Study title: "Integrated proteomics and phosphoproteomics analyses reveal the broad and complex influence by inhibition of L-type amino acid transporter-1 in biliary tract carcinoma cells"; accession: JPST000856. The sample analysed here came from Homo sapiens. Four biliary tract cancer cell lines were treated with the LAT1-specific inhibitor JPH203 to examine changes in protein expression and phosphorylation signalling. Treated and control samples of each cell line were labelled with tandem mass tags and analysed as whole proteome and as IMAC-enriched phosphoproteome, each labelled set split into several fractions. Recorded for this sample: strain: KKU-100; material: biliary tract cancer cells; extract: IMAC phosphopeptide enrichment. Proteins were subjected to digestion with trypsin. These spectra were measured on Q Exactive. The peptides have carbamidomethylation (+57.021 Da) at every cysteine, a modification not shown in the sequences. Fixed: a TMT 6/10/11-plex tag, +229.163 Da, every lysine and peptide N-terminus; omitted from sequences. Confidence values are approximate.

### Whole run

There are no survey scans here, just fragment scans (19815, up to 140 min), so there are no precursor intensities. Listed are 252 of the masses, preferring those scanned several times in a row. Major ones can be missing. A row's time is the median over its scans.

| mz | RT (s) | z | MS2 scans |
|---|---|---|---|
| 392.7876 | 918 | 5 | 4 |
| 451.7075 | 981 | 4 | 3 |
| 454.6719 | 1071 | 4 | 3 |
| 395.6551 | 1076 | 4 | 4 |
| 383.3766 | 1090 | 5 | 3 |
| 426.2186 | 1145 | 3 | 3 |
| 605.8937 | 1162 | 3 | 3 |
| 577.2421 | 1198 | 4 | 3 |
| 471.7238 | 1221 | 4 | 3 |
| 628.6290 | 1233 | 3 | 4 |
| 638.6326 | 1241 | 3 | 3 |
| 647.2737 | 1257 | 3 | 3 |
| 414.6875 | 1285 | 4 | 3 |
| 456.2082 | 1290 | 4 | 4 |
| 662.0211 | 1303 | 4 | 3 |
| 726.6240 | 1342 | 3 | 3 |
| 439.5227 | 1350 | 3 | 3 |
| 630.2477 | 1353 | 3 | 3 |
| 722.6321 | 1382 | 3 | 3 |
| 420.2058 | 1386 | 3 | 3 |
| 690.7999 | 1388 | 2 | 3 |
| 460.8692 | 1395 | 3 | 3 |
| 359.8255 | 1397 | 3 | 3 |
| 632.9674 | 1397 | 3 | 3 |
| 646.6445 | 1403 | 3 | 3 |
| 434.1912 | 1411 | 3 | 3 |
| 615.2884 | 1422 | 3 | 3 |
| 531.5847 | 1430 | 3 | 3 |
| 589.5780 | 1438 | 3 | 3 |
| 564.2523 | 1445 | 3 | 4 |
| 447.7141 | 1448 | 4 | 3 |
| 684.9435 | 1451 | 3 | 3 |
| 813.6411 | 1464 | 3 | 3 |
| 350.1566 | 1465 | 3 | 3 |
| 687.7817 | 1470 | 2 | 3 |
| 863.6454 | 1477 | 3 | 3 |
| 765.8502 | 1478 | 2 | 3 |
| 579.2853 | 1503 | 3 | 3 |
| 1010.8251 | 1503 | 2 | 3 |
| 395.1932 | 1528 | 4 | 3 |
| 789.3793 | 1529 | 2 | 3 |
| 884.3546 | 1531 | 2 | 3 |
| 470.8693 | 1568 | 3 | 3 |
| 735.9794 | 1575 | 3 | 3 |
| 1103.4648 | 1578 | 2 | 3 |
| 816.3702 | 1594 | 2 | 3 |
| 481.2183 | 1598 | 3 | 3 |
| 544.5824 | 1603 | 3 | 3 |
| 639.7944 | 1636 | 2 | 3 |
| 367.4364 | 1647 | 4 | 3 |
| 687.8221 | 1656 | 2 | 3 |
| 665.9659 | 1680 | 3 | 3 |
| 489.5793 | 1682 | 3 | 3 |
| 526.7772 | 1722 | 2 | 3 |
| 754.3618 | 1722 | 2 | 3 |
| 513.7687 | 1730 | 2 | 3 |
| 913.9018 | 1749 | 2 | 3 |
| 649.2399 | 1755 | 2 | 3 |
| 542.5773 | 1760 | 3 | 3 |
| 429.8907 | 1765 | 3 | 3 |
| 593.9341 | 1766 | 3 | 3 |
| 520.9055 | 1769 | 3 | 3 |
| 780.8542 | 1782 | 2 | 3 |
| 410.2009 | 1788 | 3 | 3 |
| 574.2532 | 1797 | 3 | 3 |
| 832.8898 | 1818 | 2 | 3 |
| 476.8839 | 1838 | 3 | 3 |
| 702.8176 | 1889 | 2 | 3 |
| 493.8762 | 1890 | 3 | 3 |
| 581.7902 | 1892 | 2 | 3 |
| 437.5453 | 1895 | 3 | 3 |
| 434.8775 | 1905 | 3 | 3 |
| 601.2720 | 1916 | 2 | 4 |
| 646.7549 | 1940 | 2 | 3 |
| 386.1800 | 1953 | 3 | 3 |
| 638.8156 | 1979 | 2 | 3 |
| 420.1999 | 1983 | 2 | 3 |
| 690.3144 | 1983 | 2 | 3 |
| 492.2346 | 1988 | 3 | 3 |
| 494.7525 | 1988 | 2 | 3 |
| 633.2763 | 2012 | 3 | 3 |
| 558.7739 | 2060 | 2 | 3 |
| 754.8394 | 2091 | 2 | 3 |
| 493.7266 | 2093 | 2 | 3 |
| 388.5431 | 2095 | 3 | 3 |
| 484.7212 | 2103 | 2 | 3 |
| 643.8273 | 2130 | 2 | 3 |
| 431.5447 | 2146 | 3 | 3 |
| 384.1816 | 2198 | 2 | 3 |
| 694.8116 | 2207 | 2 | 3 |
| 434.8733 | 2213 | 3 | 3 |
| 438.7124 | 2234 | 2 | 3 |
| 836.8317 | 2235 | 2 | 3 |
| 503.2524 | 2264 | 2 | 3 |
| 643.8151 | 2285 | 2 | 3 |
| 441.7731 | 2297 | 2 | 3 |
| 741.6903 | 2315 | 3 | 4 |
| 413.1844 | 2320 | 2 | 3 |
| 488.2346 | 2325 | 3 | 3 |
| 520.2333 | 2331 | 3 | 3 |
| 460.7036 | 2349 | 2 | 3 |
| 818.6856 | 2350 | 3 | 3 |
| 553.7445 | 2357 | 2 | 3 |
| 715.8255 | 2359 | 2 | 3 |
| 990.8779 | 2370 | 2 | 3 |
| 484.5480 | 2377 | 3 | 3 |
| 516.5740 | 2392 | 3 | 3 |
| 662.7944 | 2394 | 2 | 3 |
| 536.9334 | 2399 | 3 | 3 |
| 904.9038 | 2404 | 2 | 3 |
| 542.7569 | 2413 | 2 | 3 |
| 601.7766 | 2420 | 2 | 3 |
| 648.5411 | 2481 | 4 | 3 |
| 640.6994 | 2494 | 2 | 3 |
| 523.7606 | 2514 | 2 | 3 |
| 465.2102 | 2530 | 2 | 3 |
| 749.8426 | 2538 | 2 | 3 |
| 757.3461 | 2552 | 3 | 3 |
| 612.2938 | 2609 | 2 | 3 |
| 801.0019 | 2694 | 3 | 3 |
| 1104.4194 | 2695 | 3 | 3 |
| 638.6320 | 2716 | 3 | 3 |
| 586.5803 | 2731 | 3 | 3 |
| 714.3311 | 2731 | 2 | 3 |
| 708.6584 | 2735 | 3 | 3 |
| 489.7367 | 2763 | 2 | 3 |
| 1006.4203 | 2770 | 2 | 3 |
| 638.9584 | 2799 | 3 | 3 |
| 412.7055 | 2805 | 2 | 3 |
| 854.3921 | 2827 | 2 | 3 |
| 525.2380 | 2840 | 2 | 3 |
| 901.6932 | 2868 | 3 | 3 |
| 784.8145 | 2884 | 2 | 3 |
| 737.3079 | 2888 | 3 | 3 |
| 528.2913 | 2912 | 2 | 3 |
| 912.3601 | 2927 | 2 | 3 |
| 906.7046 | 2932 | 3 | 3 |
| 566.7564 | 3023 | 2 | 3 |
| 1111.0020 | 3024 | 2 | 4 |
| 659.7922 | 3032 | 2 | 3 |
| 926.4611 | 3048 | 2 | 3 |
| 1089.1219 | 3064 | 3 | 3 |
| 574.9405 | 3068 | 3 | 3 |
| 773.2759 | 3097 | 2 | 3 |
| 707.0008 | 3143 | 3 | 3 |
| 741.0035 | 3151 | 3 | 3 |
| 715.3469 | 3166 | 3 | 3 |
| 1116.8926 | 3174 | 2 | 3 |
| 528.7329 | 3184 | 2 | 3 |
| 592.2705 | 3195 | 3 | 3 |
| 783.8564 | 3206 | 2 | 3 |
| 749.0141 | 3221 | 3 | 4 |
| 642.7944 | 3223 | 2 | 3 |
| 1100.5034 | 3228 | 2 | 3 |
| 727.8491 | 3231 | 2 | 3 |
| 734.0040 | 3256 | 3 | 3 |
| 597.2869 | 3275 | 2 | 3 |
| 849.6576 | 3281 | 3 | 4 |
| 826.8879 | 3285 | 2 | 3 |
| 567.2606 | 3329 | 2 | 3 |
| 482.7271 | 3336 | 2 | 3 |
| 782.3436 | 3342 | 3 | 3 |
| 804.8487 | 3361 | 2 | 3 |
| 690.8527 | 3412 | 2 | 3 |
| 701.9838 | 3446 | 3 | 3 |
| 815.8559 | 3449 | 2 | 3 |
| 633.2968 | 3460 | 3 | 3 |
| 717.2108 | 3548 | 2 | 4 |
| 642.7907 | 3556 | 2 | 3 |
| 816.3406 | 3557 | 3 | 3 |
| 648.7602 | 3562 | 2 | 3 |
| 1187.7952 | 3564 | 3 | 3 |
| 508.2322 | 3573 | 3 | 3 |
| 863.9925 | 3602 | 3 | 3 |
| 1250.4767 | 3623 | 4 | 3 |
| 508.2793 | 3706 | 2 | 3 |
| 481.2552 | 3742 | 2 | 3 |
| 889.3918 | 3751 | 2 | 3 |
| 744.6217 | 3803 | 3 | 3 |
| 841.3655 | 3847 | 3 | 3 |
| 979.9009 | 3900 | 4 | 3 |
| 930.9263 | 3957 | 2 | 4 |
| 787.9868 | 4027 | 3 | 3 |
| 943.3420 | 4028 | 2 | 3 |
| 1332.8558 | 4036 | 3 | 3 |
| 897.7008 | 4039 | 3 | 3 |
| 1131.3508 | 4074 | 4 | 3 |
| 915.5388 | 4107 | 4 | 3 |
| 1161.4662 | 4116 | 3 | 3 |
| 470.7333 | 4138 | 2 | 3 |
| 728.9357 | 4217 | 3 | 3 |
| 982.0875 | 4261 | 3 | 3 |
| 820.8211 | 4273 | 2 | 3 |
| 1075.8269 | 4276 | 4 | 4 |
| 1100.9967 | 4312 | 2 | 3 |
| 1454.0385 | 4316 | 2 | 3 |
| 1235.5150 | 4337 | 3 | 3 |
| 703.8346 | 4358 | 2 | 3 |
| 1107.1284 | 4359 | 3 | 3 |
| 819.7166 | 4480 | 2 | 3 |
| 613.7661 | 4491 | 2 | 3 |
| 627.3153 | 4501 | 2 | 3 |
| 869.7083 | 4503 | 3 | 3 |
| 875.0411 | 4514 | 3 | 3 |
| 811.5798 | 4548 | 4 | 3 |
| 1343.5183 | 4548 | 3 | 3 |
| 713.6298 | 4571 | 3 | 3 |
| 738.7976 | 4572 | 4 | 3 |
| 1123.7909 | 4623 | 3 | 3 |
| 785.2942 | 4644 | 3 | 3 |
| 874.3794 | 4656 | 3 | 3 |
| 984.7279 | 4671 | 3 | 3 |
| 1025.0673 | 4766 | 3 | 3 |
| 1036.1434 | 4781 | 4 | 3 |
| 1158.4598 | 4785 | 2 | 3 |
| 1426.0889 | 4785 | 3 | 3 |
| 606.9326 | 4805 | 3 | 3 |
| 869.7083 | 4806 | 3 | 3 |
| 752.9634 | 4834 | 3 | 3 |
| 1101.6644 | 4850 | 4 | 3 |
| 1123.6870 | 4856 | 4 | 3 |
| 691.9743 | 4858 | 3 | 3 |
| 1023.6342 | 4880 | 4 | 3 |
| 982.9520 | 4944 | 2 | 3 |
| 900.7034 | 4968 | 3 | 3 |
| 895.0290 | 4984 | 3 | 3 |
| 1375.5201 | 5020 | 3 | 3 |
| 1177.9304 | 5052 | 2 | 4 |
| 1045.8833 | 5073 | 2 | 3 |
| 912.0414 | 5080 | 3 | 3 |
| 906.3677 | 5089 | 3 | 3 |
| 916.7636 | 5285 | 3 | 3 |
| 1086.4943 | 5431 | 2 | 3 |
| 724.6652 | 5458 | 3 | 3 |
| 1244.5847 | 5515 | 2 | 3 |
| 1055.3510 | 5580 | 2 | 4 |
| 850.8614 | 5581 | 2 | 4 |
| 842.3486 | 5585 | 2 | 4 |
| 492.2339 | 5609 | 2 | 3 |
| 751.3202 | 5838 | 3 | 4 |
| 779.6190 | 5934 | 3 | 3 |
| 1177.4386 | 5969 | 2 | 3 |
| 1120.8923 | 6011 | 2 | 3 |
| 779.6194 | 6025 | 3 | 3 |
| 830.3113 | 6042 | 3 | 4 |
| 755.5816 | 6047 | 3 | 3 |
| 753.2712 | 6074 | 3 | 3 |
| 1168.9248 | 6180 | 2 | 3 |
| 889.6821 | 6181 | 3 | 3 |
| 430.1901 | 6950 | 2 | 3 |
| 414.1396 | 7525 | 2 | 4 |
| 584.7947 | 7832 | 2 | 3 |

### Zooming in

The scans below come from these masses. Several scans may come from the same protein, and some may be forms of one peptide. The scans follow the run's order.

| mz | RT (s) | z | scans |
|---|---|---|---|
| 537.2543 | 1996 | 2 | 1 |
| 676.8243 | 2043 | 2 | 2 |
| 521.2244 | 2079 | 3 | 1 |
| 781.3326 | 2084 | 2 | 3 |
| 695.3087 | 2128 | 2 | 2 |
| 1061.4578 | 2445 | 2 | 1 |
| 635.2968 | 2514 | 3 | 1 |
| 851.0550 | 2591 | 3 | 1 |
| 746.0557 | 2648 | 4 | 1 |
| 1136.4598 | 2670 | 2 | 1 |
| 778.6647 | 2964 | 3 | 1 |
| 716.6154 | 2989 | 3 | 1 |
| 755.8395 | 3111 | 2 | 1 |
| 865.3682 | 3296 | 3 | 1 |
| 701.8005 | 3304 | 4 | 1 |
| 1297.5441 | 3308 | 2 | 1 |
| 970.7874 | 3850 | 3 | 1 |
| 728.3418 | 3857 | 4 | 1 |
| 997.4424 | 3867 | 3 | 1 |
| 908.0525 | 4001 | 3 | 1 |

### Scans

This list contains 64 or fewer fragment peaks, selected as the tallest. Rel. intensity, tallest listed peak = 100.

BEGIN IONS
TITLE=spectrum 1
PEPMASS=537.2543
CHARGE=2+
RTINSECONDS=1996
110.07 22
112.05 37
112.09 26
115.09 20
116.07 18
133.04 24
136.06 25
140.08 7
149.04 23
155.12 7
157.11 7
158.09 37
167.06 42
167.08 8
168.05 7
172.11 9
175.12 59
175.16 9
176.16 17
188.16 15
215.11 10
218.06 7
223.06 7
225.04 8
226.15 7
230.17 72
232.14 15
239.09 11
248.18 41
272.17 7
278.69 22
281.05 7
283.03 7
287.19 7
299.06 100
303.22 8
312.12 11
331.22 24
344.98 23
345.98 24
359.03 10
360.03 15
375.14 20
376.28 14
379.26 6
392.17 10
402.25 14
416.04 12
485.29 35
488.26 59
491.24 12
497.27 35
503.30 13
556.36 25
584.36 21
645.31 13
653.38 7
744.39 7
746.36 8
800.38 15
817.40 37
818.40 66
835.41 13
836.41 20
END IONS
Putative peptide: TAT[+79.9663]VCGR (99%)
Ions assigned: 112.09 [R-NH3 immonium]; 133.04 [C(cam) immonium]; 157.11 [y1-H2O]; 158.09 [y1-NH3]; 175.12 [y1]; 215.11 [y2-NH3]; 230.17 [whole tag]; 232.14 [y2]; 303.22 [a1]; 331.22 [b1]; 375.14 [y3-NH3]; 392.17 [y3]; 402.25 [b2]; 485.29 [b3-H3PO4]; 488.26 [parent-H3PO4++]; 491.24 [y4]; 584.36 [b4-H3PO4]; 645.31 [y6-H3PO4]; 744.39 [b5-H3PO4]

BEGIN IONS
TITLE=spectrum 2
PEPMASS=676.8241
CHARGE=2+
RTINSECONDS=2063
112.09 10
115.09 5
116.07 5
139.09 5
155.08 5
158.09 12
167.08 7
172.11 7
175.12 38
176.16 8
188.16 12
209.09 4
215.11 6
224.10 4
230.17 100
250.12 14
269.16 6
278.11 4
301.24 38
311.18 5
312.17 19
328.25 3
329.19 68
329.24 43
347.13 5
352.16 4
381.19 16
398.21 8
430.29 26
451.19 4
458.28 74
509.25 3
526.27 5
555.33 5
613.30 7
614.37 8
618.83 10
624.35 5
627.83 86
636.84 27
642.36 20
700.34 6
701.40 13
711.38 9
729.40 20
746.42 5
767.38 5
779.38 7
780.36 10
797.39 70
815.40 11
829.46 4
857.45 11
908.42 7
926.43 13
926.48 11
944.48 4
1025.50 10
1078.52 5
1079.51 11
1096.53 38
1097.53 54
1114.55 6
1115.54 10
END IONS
Putative peptide: VEPSSQS[+79.9663]PGR (99%)
Ions assigned: 112.09 [R-NH3 immonium]; 155.08 [internal PG]; 158.09 [y1-NH3]; 175.12 [y1]; 215.11 [y2-NH3]; 230.17 [whole tag]; 301.24 [a1]; 311.18 [y3-H2O]; 312.17 [y3-NH3]; 329.19 [y3]; 329.24 [b1]; 347.13 [y6-H2O++]; 398.21 [y4-H3PO4]; 430.29 [a2]; 458.28 [b2]; 526.27 [y5-H3PO4]; 555.33 [b3]; 613.30 [y6-H3PO4]; 614.37 [a4]; 624.35 [b4-H2O]; 627.83 [parent-H3PO4++]; 642.36 [b4]; 700.34 [y7-H3PO4]; 701.40 [a5]; 711.38 [b5-H2O]; 729.40 [b5]; 797.39 [y8-H3PO4]; 829.46 [a6]; 857.45 [b6]; 926.43 [y9-H3PO4]; 926.48 [b7-H3PO4]

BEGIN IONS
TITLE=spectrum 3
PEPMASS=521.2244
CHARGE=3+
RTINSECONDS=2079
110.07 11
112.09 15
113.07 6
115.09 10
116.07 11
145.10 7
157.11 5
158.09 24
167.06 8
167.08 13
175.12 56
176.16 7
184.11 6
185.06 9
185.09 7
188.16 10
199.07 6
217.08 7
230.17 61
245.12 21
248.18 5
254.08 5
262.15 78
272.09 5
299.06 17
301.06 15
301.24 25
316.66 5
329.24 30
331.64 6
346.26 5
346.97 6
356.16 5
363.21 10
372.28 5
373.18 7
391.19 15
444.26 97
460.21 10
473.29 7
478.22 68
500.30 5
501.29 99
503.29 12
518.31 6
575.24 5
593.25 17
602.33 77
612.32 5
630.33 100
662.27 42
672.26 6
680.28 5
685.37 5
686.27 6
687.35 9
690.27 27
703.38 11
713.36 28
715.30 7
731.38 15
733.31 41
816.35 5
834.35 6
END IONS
Putative peptide: VDGETAS[+79.9663]DSESR (99%)
Ions assigned: 112.09 [R-NH3 immonium]; 157.11 [y1-H2O]; 158.09 [y1-NH3]; 175.12 [y1]; 199.07 [internal SE-H2O]; 217.08 [internal SE]; 230.17 [whole tag]; 245.12 [y2-NH3]; 262.15 [y2]; 301.24 [a1]; 329.24 [b1]; 331.64 [y6-H3PO4++]; 373.18 [y3-H2O]; 391.19 [y3]; 444.26 [b2]; 460.21 [y4-H2O]; 473.29 [a3]; 478.22 [y4]; 501.29 [b3]; 575.24 [y5-H2O]; 593.25 [y5]; 602.33 [a4]; 612.32 [b4-H2O]; 630.33 [b4]; 662.27 [y6-H3PO4]; 703.38 [a5]; 713.36 [b5-H2O]; 731.38 [b5]; 733.31 [y7-H3PO4]; 834.35 [y8-H3PO4]

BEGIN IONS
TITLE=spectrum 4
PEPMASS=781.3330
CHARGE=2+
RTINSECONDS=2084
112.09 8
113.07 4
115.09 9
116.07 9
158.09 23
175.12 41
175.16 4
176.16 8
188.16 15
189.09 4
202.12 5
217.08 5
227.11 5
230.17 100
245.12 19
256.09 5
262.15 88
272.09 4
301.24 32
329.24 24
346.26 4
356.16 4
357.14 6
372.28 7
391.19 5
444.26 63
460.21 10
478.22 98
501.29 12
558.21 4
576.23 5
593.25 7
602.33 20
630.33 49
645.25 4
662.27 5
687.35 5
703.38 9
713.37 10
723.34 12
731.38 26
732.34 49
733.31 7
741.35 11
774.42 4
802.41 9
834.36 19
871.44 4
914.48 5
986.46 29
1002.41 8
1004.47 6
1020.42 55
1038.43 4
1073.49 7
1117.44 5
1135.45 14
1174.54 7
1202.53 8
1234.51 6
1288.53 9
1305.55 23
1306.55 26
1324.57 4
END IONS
The same neutral mass as scan 3, at another charge and at about the same time. Recurring here: scan 3's b3, b4, b5, y1, y2, y3, y4 and y5.
Putative peptide: VDGETAS[+79.9663]DSESR (99%)
Ions assigned: 112.09 [R-NH3 immonium]; 158.09 [y1-NH3]; 175.12 [y1]; 189.09 [internal SE-CO]; 217.08 [internal SE]; 230.17 [whole tag]; 245.12 [y2-NH3]; 262.15 [y2]; 301.24 [a1]; 329.24 [b1]; 391.19 [y3]; 444.26 [b2]; 460.21 [y4-H2O]; 478.22 [y4]; 501.29 [b3]; 576.23 [y5-NH3]; 593.25 [y5]; 602.33 [a4]; 630.33 [b4]; 662.27 [y6-H3PO4]; 703.38 [a5]; 713.37 [b5-H2O]; 731.38 [b5]; 732.34 [parent-H3PO4++]; 733.31 [y7-H3PO4]; 774.42 [a6]; 802.41 [b6]; 834.36 [y8-H3PO4]; 871.44 [b7-H3PO4]; 986.46 [b8-H3PO4]; 1020.42 [y10-H3PO4]; 1073.49 [b9-H3PO4]; 1135.45 [y11-H3PO4]; 1202.53 [b10-H3PO4]

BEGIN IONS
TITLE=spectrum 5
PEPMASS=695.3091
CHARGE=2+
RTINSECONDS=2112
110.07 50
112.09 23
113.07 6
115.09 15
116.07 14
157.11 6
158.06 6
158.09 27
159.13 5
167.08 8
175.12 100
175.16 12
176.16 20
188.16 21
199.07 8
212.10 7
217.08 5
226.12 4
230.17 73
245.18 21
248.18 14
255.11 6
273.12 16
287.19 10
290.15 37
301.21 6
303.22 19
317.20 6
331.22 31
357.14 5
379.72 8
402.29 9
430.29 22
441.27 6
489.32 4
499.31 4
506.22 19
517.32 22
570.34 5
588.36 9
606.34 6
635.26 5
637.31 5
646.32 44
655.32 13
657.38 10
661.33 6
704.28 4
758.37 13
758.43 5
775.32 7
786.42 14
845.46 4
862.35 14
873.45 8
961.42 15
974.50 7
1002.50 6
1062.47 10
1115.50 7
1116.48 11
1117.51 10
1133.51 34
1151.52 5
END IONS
Putative peptide: TVSAS[+79.9663]ESEDR (99%)
Ions assigned: 112.09 [R-NH3 immonium]; 157.11 [y1-H2O]; 158.09 [y1-NH3]; 175.12 [y1]; 199.07 [internal ES-H2O]; 217.08 [internal ES]; 230.17 [whole tag]; 273.12 [y2-NH3]; 290.15 [y2]; 303.22 [a1]; 331.22 [b1]; 402.29 [a2]; 430.29 [b2]; 489.32 [a3]; 499.31 [b3-H2O]; 506.22 [y4]; 517.32 [b3]; 570.34 [b4-H2O]; 588.36 [b4]; 635.26 [y5]; 646.32 [parent-H3PO4++]; 657.38 [b5-H3PO4]; 704.28 [y6-H3PO4]; 775.32 [y7-H3PO4]; 786.42 [b6-H3PO4]; 862.35 [y8-H3PO4]; 873.45 [b7-H3PO4]; 961.42 [y9-H3PO4]; 1002.50 [b8-H3PO4]; 1117.51 [b9-H3PO4]

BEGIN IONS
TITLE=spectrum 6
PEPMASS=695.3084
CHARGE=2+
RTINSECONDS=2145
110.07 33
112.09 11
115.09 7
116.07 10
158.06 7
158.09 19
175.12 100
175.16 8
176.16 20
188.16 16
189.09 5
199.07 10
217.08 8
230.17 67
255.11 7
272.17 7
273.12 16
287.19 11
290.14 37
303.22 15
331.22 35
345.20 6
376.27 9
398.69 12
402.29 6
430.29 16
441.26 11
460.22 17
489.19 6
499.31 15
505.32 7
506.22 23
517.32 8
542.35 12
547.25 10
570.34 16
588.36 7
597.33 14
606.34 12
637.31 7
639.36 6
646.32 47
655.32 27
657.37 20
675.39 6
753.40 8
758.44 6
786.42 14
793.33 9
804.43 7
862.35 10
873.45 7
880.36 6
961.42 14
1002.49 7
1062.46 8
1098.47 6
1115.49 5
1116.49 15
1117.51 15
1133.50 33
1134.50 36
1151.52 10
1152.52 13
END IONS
Same precursor as scan 5. A modification may sit on another residue here, which would move the fragments between the two sites. The peaks in common include scan 5's b1, b2, y1, y2 and y4.
Putative peptide: TVS[+79.9663]ASESEDR (50%); or TVSAS[+79.9663]ESEDR (40%); or TVSASES[+79.9663]EDR (5%)
Ions assigned, taking the likeliest candidate: 112.09 [R-NH3 immonium]; 158.09 [y1-NH3]; 175.12 [y1]; 189.09 [internal SE-CO]; 199.07 [internal SE-H2O]; 217.08 [internal SE]; 230.17 [whole tag]; 273.12 [y2-NH3]; 290.14 [y2]; 303.22 [a1]; 331.22 [b1]; 402.29 [a2]; 430.29 [b2]; 489.19 [y4-NH3]; 499.31 [b3-H3PO4]; 506.22 [y4]; 570.34 [b4-H3PO4]; 646.32 [parent-H3PO4++]; 657.37 [b5-H3PO4]; 786.42 [b6-H3PO4]; 793.33 [y7]; 862.35 [y8-H3PO4]; 873.45 [b7-H3PO4]; 961.42 [y9-H3PO4]; 1002.49 [b8-H3PO4]; 1117.51 [b9-H3PO4]

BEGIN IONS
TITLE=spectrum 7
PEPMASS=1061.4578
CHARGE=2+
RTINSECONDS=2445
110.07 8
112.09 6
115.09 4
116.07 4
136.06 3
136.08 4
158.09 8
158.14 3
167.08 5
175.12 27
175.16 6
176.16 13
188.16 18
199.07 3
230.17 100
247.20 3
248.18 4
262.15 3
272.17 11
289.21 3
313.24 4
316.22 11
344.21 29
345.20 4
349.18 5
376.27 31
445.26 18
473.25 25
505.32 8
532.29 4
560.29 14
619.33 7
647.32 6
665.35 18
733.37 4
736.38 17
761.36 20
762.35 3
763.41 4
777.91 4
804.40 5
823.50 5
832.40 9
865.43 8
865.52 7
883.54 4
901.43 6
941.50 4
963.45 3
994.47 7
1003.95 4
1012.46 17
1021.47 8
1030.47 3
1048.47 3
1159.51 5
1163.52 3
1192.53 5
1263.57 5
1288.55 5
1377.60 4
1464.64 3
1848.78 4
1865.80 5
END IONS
Putative peptide: NESSNAS[+79.9663]EEEACEK (99%)
Ions assigned: 230.17 [whole tag]; 316.22 [a1]; 344.21 [b1]; 376.27 [y1]; 445.26 [a2]; 473.25 [b2]; 505.32 [y2]; 532.29 [a3]; 560.29 [b3]; 619.33 [a4]; 647.32 [b4]; 665.35 [y3]; 733.37 [a5]; 736.38 [y4]; 761.36 [b5]; 804.40 [a6]; 832.40 [b6]; 865.43 [y5]; 901.43 [b7-H3PO4]; 994.47 [y6]; 1012.46 [parent-H3PO4++]; 1030.47 [b8-H3PO4]; 1159.51 [b9-H3PO4]; 1192.53 [y8-H3PO4]; 1263.57 [y9-H3PO4]; 1288.55 [b10-H3PO4]; 1377.60 [y10-H3PO4]; 1464.64 [y11-H3PO4]

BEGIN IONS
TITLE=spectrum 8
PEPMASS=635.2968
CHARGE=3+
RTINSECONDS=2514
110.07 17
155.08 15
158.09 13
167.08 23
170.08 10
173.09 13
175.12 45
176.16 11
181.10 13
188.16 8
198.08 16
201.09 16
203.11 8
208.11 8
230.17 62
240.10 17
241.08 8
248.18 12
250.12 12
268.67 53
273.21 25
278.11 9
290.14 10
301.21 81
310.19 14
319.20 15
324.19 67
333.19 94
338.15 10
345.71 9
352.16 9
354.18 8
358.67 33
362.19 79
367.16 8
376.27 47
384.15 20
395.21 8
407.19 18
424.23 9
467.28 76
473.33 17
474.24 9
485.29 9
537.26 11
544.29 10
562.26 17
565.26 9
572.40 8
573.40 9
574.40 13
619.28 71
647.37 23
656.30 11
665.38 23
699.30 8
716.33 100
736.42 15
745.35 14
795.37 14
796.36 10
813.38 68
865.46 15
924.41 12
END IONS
Putative peptide: APS[+79.9663]PTAEQPPGGGDSAR (95%)
Ions assigned: 155.08 [internal PG]; 158.09 [y1-NH3]; 173.09 [internal TA]; 175.12 [y1]; 201.09 [internal AE]; 230.17 [whole tag]; 273.21 [a1]; 301.21 [b1]; 333.19 [y3]; 358.67 [y8++]; 384.15 [internal PGGGD]; 407.19 [y9++]; 467.28 [b3-H3PO4]; 537.26 [a3]; 562.26 [y6]; 565.26 [b3]; 619.28 [y7]; 665.38 [b5-H3PO4]; 699.30 [y8-NH3]; 716.33 [y8]; 736.42 [b6-H3PO4]; 745.35 [b5-H2O]; 795.37 [y9-H2O]; 796.36 [y9-NH3]; 813.38 [y9]; 865.46 [b7-H3PO4]; 924.41 [y10-NH3]

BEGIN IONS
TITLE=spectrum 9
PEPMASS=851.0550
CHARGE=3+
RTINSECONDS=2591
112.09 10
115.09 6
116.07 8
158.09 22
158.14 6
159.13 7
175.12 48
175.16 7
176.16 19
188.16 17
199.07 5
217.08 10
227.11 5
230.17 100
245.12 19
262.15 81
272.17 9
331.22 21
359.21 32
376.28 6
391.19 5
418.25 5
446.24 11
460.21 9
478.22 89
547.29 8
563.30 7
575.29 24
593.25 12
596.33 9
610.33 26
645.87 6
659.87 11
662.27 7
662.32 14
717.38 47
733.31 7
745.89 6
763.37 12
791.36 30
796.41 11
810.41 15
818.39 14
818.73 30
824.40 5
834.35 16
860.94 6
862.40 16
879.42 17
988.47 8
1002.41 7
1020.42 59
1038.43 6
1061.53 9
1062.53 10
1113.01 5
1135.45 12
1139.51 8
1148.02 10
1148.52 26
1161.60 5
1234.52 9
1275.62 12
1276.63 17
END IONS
Against scan 4, the neutral mass is about 989.49 Da heavier. The peaks in common include scan 4's y1, y2, y3, y4 and y5.
Putative peptide: ESESEAKVDGETAS[+79.9663]DSESR (98%)
Ions assigned: 112.09 [R-NH3 immonium]; 158.09 [y1-NH3]; 175.12 [y1]; 199.07 [internal SE-H2O]; 217.08 [internal SE]; 230.17 [whole tag]; 245.12 [y2-NH3]; 262.15 [y2]; 331.22 [a1]; 359.21 [b1]; 391.19 [y3]; 418.25 [a2]; 446.24 [b2]; 460.21 [y4-H2O]; 478.22 [y4]; 547.29 [a3]; 575.29 [b3]; 593.25 [y5]; 610.33 [b7++]; 659.87 [b8++]; 662.27 [y6-H3PO4]; 662.32 [b4]; 717.38 [b9++]; 733.31 [y7-H3PO4]; 745.89 [b10++]; 763.37 [a5]; 791.36 [b5]; 810.41 [b11++]; 818.39 [parent-H3PO4+++]; 818.73 [parent-H3PO4+++ isotope]; 834.35 [y8-H3PO4]; 860.94 [b12++]; 862.40 [b6]; 988.47 [b15-H3PO4++]; 1020.42 [y10-H3PO4]; 1135.45 [y11-H3PO4]; 1234.52 [y12-H3PO4]

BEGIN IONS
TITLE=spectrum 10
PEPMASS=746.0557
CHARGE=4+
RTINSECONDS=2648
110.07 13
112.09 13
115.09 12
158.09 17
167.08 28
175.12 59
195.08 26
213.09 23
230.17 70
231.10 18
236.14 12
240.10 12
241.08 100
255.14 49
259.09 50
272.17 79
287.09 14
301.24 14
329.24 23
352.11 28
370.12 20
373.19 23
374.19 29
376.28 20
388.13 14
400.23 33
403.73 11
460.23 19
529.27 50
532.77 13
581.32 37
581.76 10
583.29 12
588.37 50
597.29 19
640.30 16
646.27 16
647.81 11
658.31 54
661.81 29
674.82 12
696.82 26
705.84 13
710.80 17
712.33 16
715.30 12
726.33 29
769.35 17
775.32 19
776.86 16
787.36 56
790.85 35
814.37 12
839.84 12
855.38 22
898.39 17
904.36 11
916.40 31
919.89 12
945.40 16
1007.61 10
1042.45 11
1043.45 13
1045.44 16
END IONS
Putative peptide: VHDRS[+79.9663]EEEEEEEEEEEEEQPR (99%)
Ions assigned: 110.07 [H immonium]; 112.09 [R-NH3 immonium]; 158.09 [y1-NH3]; 175.12 [y1]; 230.17 [whole tag]; 231.10 [internal EE-CO]; 241.08 [internal EE-H2O]; 255.14 [y2-NH3]; 259.09 [internal EE]; 272.17 [y2]; 301.24 [a1]; 329.24 [b1]; 370.12 [internal EEE-H2O]; 388.13 [internal EEE]; 400.23 [y3]; 403.73 [b5-H3PO4++]; 529.27 [y4]; 532.77 [b7-H3PO4++]; 581.32 [b3]; 581.76 [b7++]; 597.29 [b8-H3PO4++]; 640.30 [y5-H2O]; 646.27 [b8++]; 658.31 [y5]; 661.81 [b9-H3PO4++]; 710.80 [b9++]; 726.33 [b10-H3PO4++]; 769.35 [y6-H2O]; 775.32 [b10++]; 787.36 [y6]; 790.85 [b11-H3PO4++]; 839.84 [b11++]; 855.38 [b12-H3PO4++]; 898.39 [y7-H2O]; 904.36 [b12++]; 916.40 [y7]; 919.89 [b13-H3PO4++]; 1045.44 [y8]

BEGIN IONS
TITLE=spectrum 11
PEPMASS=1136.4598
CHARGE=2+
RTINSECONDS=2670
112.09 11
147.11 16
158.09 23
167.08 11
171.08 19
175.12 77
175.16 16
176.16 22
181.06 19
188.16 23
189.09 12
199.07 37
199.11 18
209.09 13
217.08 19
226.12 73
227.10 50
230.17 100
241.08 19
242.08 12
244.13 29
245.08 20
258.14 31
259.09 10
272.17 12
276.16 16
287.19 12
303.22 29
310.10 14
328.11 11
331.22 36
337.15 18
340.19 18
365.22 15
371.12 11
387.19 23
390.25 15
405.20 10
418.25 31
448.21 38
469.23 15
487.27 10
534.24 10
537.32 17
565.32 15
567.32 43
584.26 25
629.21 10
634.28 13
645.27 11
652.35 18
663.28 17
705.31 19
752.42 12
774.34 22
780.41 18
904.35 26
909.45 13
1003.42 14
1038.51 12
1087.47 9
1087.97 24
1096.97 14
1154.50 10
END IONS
Putative peptide: TSFSQEQSCDS[+79.9663]AGEGSER at M+1 (90%); or TSFSQEQS[+79.9663]CDSAGEGSER at M+1 (5%)
Ions assigned, taking the likeliest candidate: 112.09 [R-NH3 immonium]; 158.09 [y1-NH3]; 175.12 [y1]; 230.17 [whole tag]; 303.22 [a1]; 331.22 [b1]; 390.25 [a2]; 418.25 [b2]; 448.21 [y4]; 537.32 [a3]; 565.32 [b3]; 634.28 [y6]; 652.35 [b4]; 705.31 [y7]; 752.42 [a5]; 774.34 [y8-H3PO4]; 780.41 [b5]; 909.45 [b6]

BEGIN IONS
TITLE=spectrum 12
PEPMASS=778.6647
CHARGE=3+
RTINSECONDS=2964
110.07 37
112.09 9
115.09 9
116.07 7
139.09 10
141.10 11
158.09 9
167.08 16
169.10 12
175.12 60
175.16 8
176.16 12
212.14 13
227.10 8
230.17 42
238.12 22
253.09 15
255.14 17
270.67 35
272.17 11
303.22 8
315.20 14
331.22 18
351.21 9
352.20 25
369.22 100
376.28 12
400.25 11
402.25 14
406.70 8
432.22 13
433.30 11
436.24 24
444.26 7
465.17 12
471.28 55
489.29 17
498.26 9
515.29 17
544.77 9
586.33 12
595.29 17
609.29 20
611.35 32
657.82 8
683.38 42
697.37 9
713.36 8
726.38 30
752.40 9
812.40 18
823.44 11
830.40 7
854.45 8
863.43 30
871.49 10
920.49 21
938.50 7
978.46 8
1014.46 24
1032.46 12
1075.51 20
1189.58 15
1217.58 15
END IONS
Putative peptide: TAS[+79.9663]PEDSDM[+15.9949]PDHDLEPPR (55%); or TASPEDS[+79.9663]DM[+15.9949]PDHDLEPPR (40%)
Ions assigned, taking the likeliest candidate: 110.07 [H immonium]; 112.09 [R-NH3 immonium]; 158.09 [y1-NH3]; 175.12 [y1]; 227.10 [internal PE]; 230.17 [whole tag]; 253.09 [internal DH]; 255.14 [y2-NH3]; 272.17 [y2]; 303.22 [a1]; 331.22 [b1]; 351.21 [y3-H2O]; 352.20 [y3-NH3]; 369.22 [y3]; 402.25 [b2]; 432.22 [y7++]; 465.17 [internal PDHD]; 471.28 [b3-H3PO4]; 498.26 [y4]; 611.35 [y5]; 697.37 [b5-H3PO4]; 726.38 [y6]; 812.40 [b6-H3PO4]; 863.43 [y7]; 978.46 [y8]; 1014.46 [b8-H3PO4]; 1075.51 [y9]

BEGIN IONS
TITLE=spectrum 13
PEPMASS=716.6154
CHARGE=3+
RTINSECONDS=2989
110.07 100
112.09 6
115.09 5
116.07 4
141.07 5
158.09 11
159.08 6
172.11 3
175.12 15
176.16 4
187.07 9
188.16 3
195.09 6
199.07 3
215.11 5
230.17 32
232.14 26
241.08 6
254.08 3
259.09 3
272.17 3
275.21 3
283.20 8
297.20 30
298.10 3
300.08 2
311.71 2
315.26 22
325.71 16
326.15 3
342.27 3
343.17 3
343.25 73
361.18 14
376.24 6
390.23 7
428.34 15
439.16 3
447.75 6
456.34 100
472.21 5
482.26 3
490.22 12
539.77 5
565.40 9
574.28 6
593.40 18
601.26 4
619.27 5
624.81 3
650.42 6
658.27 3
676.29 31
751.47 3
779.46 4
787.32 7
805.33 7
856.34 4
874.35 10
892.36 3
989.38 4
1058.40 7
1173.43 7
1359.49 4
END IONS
Putative peptide: LIHGEDS[+79.9663]DS[+79.9663]EGEEEGR (99%)
Ions assigned: 110.07 [H immonium]; 112.09 [R-NH3 immonium]; 158.09 [y1-NH3]; 159.08 [internal GE-CO]; 175.12 [y1]; 187.07 [internal GE]; 195.09 [internal HG]; 215.11 [y2-NH3]; 230.17 [whole tag]; 232.14 [y2]; 241.08 [internal EE-H2O]; 259.09 [internal EE]; 297.20 [b3++]; 315.26 [a1]; 325.71 [b4++]; 343.17 [y3-H2O]; 343.25 [b1]; 361.18 [y3]; 390.23 [b5++]; 428.34 [a2]; 439.16 [internal HGED]; 447.75 [b6++]; 456.34 [b2]; 472.21 [y4-H2O]; 482.26 [b7-H3PO4++]; 490.22 [y4]; 539.77 [b8-H3PO4++]; 565.40 [a3]; 593.40 [b3]; 601.26 [y5-H2O]; 619.27 [y5]; 650.42 [b4]; 658.27 [y6-H2O]; 676.29 [y6]; 751.47 [a5]; 779.46 [b5]; 787.32 [y7-H2O]; 805.33 [y7]; 874.35 [y8-H3PO4]; 989.38 [y9-H3PO4]

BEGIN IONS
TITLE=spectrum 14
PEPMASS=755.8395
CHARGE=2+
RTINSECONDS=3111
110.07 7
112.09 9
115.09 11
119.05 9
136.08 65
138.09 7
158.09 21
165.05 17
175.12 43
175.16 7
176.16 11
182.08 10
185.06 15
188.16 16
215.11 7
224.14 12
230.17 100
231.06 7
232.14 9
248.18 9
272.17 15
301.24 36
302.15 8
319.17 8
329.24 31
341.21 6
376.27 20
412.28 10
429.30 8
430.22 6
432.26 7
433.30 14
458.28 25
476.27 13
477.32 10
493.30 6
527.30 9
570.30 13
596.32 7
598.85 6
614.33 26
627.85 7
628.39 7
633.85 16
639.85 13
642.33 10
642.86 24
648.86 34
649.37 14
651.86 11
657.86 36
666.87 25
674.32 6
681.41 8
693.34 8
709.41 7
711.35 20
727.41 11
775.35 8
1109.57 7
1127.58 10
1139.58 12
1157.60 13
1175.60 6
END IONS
Putative peptide: unknown

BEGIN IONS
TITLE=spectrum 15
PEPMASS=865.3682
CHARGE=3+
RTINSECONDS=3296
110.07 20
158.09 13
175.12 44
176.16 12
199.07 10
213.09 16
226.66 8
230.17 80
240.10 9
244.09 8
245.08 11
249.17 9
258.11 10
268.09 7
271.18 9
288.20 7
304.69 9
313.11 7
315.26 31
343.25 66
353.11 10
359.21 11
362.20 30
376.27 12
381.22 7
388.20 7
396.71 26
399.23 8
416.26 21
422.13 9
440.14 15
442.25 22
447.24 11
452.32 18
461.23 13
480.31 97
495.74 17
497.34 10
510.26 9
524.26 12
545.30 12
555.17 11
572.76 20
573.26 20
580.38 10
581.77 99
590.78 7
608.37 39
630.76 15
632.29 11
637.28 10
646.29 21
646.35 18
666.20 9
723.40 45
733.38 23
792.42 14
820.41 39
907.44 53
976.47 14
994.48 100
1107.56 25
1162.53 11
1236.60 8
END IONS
Putative peptide: IHQDS[+79.9663]ES[+79.9663]GDELSSSSTEQIR (99%)
Ions assigned: 110.07 [H immonium]; 158.09 [y1-NH3]; 175.12 [y1]; 230.17 [whole tag]; 240.10 [internal EQ-H2O]; 244.09 [internal QD]; 245.08 [internal DE]; 258.11 [internal EQ]; 271.18 [y2-NH3]; 288.20 [y2]; 304.69 [b3++]; 315.26 [a1]; 343.25 [b1]; 362.20 [b4++]; 396.71 [b5-H3PO4++]; 399.23 [y3-NH3]; 416.26 [y3]; 452.32 [a2]; 461.23 [b6-H3PO4++]; 480.31 [b2]; 545.30 [y4]; 580.38 [a3]; 608.37 [b3]; 630.76 [b9-H3PO4++]; 646.35 [y5]; 723.40 [b4]; 733.38 [y6]; 792.42 [b5-H3PO4]; 820.41 [y7]; 907.44 [y8]; 976.47 [y9-H2O]; 994.48 [y9]; 1107.56 [y10]; 1236.60 [y11]

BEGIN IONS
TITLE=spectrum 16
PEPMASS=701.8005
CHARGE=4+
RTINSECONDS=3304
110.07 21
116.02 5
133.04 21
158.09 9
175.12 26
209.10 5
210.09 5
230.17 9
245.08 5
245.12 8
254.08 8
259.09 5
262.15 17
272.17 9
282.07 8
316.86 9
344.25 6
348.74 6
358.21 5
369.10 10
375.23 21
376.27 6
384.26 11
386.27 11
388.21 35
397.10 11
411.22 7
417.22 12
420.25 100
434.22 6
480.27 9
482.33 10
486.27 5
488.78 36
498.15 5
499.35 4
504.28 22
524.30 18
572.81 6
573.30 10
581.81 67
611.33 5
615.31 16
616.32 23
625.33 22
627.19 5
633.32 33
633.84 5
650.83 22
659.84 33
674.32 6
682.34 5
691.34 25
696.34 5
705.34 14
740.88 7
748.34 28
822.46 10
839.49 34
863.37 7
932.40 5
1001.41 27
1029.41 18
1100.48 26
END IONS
Putative peptide: RLPQDHADSCVVS[+79.9663]S[+79.9663]DDEELSR (90%); or RLPQDHADS[+79.9663]CVVSS[+79.9663]DDEELSR (5%)
Ions assigned, taking the likeliest candidate: 110.07 [H immonium]; 133.04 [C(cam) immonium]; 158.09 [y1-NH3]; 175.12 [y1]; 209.10 [internal HA]; 230.17 [whole tag]; 245.08 [internal DE]; 245.12 [y2-NH3]; 259.09 [internal EE]; 262.15 [y2]; 358.21 [y3-NH3]; 375.23 [y3]; 386.27 [b1]; 388.21 [b8+++]; 417.22 [b9+++]; 420.25 [b5++]; 480.27 [b6-NH3++]; 482.33 [b2-NH3]; 486.27 [y4-H2O]; 488.78 [b6++]; 499.35 [b2]; 504.28 [y4]; 524.30 [b7++]; 572.81 [b8-H2O++]; 573.30 [b8-NH3++]; 581.81 [b8++]; 615.31 [y5-H2O]; 616.32 [b9-H2O++]; 625.33 [b9++]; 633.32 [y5]; 696.34 [b10-H2O++]; 705.34 [b10++]; 748.34 [y6]; 822.46 [b5-NH3]; 839.49 [b5]; 863.37 [y7]; 932.40 [y8-H3PO4]

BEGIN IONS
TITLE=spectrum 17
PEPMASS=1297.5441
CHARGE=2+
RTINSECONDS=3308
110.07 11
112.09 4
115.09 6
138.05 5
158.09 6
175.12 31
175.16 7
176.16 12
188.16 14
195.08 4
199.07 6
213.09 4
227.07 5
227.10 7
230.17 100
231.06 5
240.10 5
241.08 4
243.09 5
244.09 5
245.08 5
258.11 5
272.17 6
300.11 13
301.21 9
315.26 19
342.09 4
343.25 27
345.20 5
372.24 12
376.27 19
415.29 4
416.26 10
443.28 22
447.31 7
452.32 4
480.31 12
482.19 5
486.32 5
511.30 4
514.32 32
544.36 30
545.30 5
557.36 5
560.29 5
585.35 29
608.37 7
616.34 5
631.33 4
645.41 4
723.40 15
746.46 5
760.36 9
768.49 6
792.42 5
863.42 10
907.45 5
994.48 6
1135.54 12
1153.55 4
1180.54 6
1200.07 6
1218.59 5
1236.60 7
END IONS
The same neutral mass as scan 15, in a different charge state and at about the same time. Recurring here: that scan's b3, b4, y1, y3, y4, y8, y9 and y11.
Putative peptide: IHQDS[+79.9663]ES[+79.9663]GDELSSSSTEQIR (60%); or IHQDS[+79.9663]ESGDELS[+79.9663]SSSTEQIR (20%); or IHQDSES[+79.9663]GDELS[+79.9663]SSSTEQIR (10%)
Ions assigned, taking the likeliest candidate: 110.07 [H immonium]; 112.09 [R-NH3 immonium]; 158.09 [y1-NH3]; 175.12 [y1]; 230.17 [whole tag]; 315.26 [a1]; 343.25 [b1]; 416.26 [y3]; 452.32 [a2]; 480.31 [b2]; 545.30 [y4]; 608.37 [b3]; 723.40 [b4]; 792.42 [b5-H3PO4]; 907.45 [y8]; 994.48 [y9]; 1218.59 [y11-H2O]; 1236.60 [y11]

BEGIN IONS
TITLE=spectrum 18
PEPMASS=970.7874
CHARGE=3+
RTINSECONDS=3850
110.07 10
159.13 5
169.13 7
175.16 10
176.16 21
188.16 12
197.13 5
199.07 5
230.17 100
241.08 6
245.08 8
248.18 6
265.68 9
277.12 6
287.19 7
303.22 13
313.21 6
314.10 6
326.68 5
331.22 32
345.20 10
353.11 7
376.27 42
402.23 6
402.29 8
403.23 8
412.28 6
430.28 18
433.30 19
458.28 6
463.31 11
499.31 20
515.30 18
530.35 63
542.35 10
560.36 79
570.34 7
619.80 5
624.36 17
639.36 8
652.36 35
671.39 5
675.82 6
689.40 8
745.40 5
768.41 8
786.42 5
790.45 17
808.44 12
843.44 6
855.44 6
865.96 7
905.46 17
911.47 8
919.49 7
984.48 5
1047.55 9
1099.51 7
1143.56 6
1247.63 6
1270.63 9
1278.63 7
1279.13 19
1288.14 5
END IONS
Putative peptide: TVS[+79.9663]ASES[+79.9663]EDRLVAEQETEPSK (80%); or TVS[+79.9663]AS[+79.9663]ESEDRLVAEQETEPSK (15%); or TVSAS[+79.9663]ES[+79.9663]EDRLVAEQETEPSK (5%)
Ions assigned, taking the likeliest candidate: 230.17 [whole tag]; 303.22 [a1]; 331.22 [b1]; 376.27 [y1]; 402.29 [a2]; 412.28 [b2-H2O]; 430.28 [b2]; 463.31 [y2]; 499.31 [b3-H3PO4]; 542.35 [y3-H2O]; 560.36 [y3]; 570.34 [b4-H3PO4]; 671.39 [y4-H2O]; 689.40 [y4]; 786.42 [b6-H3PO4]; 790.45 [y5]; 808.44 [y12++]; 865.96 [y13++]; 919.49 [y6]; 1047.55 [y7]; 1247.63 [y9]

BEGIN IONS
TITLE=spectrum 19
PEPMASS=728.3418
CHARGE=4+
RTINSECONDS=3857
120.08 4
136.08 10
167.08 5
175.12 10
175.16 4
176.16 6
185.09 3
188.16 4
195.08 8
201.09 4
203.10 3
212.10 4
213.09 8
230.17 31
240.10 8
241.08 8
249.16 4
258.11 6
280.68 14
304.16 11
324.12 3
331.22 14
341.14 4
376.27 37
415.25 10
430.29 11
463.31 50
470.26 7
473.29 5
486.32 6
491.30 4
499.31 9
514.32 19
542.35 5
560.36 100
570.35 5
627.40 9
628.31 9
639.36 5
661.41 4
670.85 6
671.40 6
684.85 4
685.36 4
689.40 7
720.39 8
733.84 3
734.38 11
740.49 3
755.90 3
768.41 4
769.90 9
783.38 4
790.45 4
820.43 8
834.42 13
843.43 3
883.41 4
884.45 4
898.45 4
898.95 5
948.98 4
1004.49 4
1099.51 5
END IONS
Putative peptide: TVS[+79.9663]AS[+79.9663]ESEDRLVAEQETEPSK (45%); or TVS[+79.9663]ASES[+79.9663]EDRLVAEQETEPSK (45%)
Ions assigned, taking the likeliest candidate: 167.08 [internal PS-H2O]; 185.09 [internal PS]; 201.09 [internal AE]; 230.17 [whole tag]; 240.10 [internal EQ-H2O]; 258.11 [internal EQ]; 280.68 [y3++]; 331.22 [b1]; 376.27 [y1]; 430.29 [b2]; 463.31 [y2]; 499.31 [b3-H3PO4]; 542.35 [y3-H2O]; 560.36 [y3]; 570.35 [b4-H3PO4]; 671.40 [y4-H2O]; 689.40 [y4]; 733.84 [b11-H3PO4++]; 783.38 [b12-H3PO4++]; 790.45 [y5]; 883.41 [b14-H3PO4++]

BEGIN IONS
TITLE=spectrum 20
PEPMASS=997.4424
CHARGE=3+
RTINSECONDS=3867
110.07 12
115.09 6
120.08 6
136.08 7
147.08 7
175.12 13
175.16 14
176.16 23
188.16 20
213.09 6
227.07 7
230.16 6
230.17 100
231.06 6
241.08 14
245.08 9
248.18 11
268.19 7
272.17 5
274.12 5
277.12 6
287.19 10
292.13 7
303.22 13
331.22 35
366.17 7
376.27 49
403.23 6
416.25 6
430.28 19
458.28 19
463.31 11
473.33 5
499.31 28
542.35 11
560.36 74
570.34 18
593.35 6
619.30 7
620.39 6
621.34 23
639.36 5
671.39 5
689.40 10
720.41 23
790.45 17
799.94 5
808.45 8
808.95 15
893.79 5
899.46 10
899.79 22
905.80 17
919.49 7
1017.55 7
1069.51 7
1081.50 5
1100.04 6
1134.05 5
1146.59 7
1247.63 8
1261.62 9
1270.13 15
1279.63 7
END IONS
Putative peptide: TVS[+79.9663]AS[+79.9663]ES[+79.9663]EDRLVAEQETEPSK (95%)
Ions assigned: 230.17 [whole tag]; 272.17 [y3-NH3++]; 303.22 [a1]; 331.22 [b1]; 376.27 [y1]; 430.28 [b2]; 463.31 [y2]; 499.31 [b3-H3PO4]; 542.35 [y3-H2O]; 560.36 [y3]; 570.34 [b4-H3PO4]; 671.39 [y4-H2O]; 689.40 [y4]; 790.45 [y5]; 808.45 [y12++]; 808.95 [y12++ isotope]; 919.49 [y6]; 1247.63 [y9]

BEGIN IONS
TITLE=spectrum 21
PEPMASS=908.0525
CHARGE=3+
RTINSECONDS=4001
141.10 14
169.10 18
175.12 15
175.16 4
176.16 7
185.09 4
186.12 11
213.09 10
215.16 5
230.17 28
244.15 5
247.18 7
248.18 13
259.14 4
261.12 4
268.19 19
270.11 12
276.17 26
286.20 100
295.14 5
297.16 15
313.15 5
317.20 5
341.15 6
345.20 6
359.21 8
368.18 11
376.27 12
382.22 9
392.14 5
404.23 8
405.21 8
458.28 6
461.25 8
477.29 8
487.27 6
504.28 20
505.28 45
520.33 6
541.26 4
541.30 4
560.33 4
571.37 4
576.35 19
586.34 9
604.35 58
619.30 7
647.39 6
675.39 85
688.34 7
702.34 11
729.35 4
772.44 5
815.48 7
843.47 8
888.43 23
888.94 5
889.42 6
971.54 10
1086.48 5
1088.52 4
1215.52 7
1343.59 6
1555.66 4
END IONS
Putative peptide: SSTVAPAQPDGAES[+79.9663]EWT[+79.9663]DVETR (99%)
Ions assigned: 141.10 [internal AP-CO]; 169.10 [internal AP]; 175.12 [y1]; 185.09 [internal PD-CO]; 213.09 [internal PD]; 230.17 [whole tag]; 259.14 [y2-NH3]; 270.11 [internal PDG]; 276.17 [y2]; 297.16 [internal PAQ]; 317.20 [b1]; 341.15 [internal QPD]; 404.23 [b2]; 405.21 [y3]; 477.29 [a3]; 487.27 [b3-H2O]; 504.28 [y4]; 505.28 [b3]; 576.35 [a4]; 586.34 [b4-H2O]; 604.35 [b4]; 619.30 [y5]; 647.39 [a5]; 675.39 [b5]; 702.34 [y6-H3PO4]; 772.44 [b6]; 815.48 [a7]; 843.47 [b7]; 888.43 [y7-H3PO4]; 971.54 [b8]

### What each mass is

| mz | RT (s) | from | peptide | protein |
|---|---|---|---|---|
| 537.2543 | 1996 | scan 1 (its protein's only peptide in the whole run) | TAT[+79.9663]VCGR | CDC42EP2 (rests on one peptide) |
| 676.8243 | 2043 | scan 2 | VEPSSQS[+79.9663]PGR | ERC1 |
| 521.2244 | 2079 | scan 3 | VDGETAS[+79.9663]DSESR | CDS2 |
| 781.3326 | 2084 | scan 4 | VDGETAS[+79.9663]DSESR | CDS2 |
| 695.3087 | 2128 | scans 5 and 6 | TVSAS[+79.9663]ESEDR | CCPG1 |
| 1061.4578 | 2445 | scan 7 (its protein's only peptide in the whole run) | NESSNAS[+79.9663]EEEACEK | RANBP3 (rests on one peptide) |
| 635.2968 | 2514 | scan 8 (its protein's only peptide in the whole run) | APS[+79.9663]PTAEQPPGGGDSAR | NAB2 (rests on one peptide) |
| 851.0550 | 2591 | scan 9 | ESESEAKVDGETAS[+79.9663]DSESR | CDS2 |
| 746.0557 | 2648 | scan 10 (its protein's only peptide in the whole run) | VHDRS[+79.9663]EEEEEEEEEEEEEQPR | DCAF8 (rests on one peptide) |
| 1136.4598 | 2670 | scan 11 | TSFSQEQSCDS[+79.9663]AGEGSER at M+1 (site uncertain) | ARHGAP12 |
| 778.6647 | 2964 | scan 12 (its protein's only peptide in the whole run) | TAS[+79.9663]PEDSDM[+15.9949]PDHDLEPPR (site uncertain) | UBR5 (rests on one peptide) |
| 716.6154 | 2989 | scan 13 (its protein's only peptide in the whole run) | LIHGEDS[+79.9663]DS[+79.9663]EGEEEGR | UBE2O (rests on one peptide) |
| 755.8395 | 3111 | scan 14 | unassigned | - |
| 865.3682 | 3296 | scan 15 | IHQDS[+79.9663]ES[+79.9663]GDELSSSSTEQIR | ARHGAP12 |
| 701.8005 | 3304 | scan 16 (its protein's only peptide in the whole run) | RLPQDHADSCVVS[+79.9663]S[+79.9663]DDEELSR (site uncertain) | RNF4 (rests on one peptide) |
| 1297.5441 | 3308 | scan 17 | IHQDS[+79.9663]ES[+79.9663]GDELSSSSTEQIR (site uncertain) | ARHGAP12 |
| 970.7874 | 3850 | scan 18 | TVS[+79.9663]ASES[+79.9663]EDRLVAEQETEPSK (site uncertain) | CCPG1 |
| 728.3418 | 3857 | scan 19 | TVS[+79.9663]AS[+79.9663]ESEDRLVAEQETEPSK (site uncertain) | CCPG1 |
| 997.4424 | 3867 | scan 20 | TVS[+79.9663]AS[+79.9663]ES[+79.9663]EDRLVAEQETEPSK | CCPG1 |
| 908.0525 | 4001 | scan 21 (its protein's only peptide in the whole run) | SSTVAPAQPDGAES[+79.9663]EWT[+79.9663]DVETR | KIF23 (rests on one peptide) |

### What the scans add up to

- Scans 3, 4 and 9: 2 peptides of Phosphatidate cytidylyltransferase 2 (CDS2, O95674). These scans cover residues 20-38 of its 445 residues.
- Scans 5, 6, 18, 19 and 20: 2 peptides of Cell cycle progression protein 1 (CCPG1, Q9ULG6). These scans cover residues 184-204 of its 757 residues.
- Scans 11, 15 and 17: 2 peptides of Rho GTPase-activating protein 12 (ARHGAP12, Q8IWW6). These scans cover residues 191-228 of its 846 residues.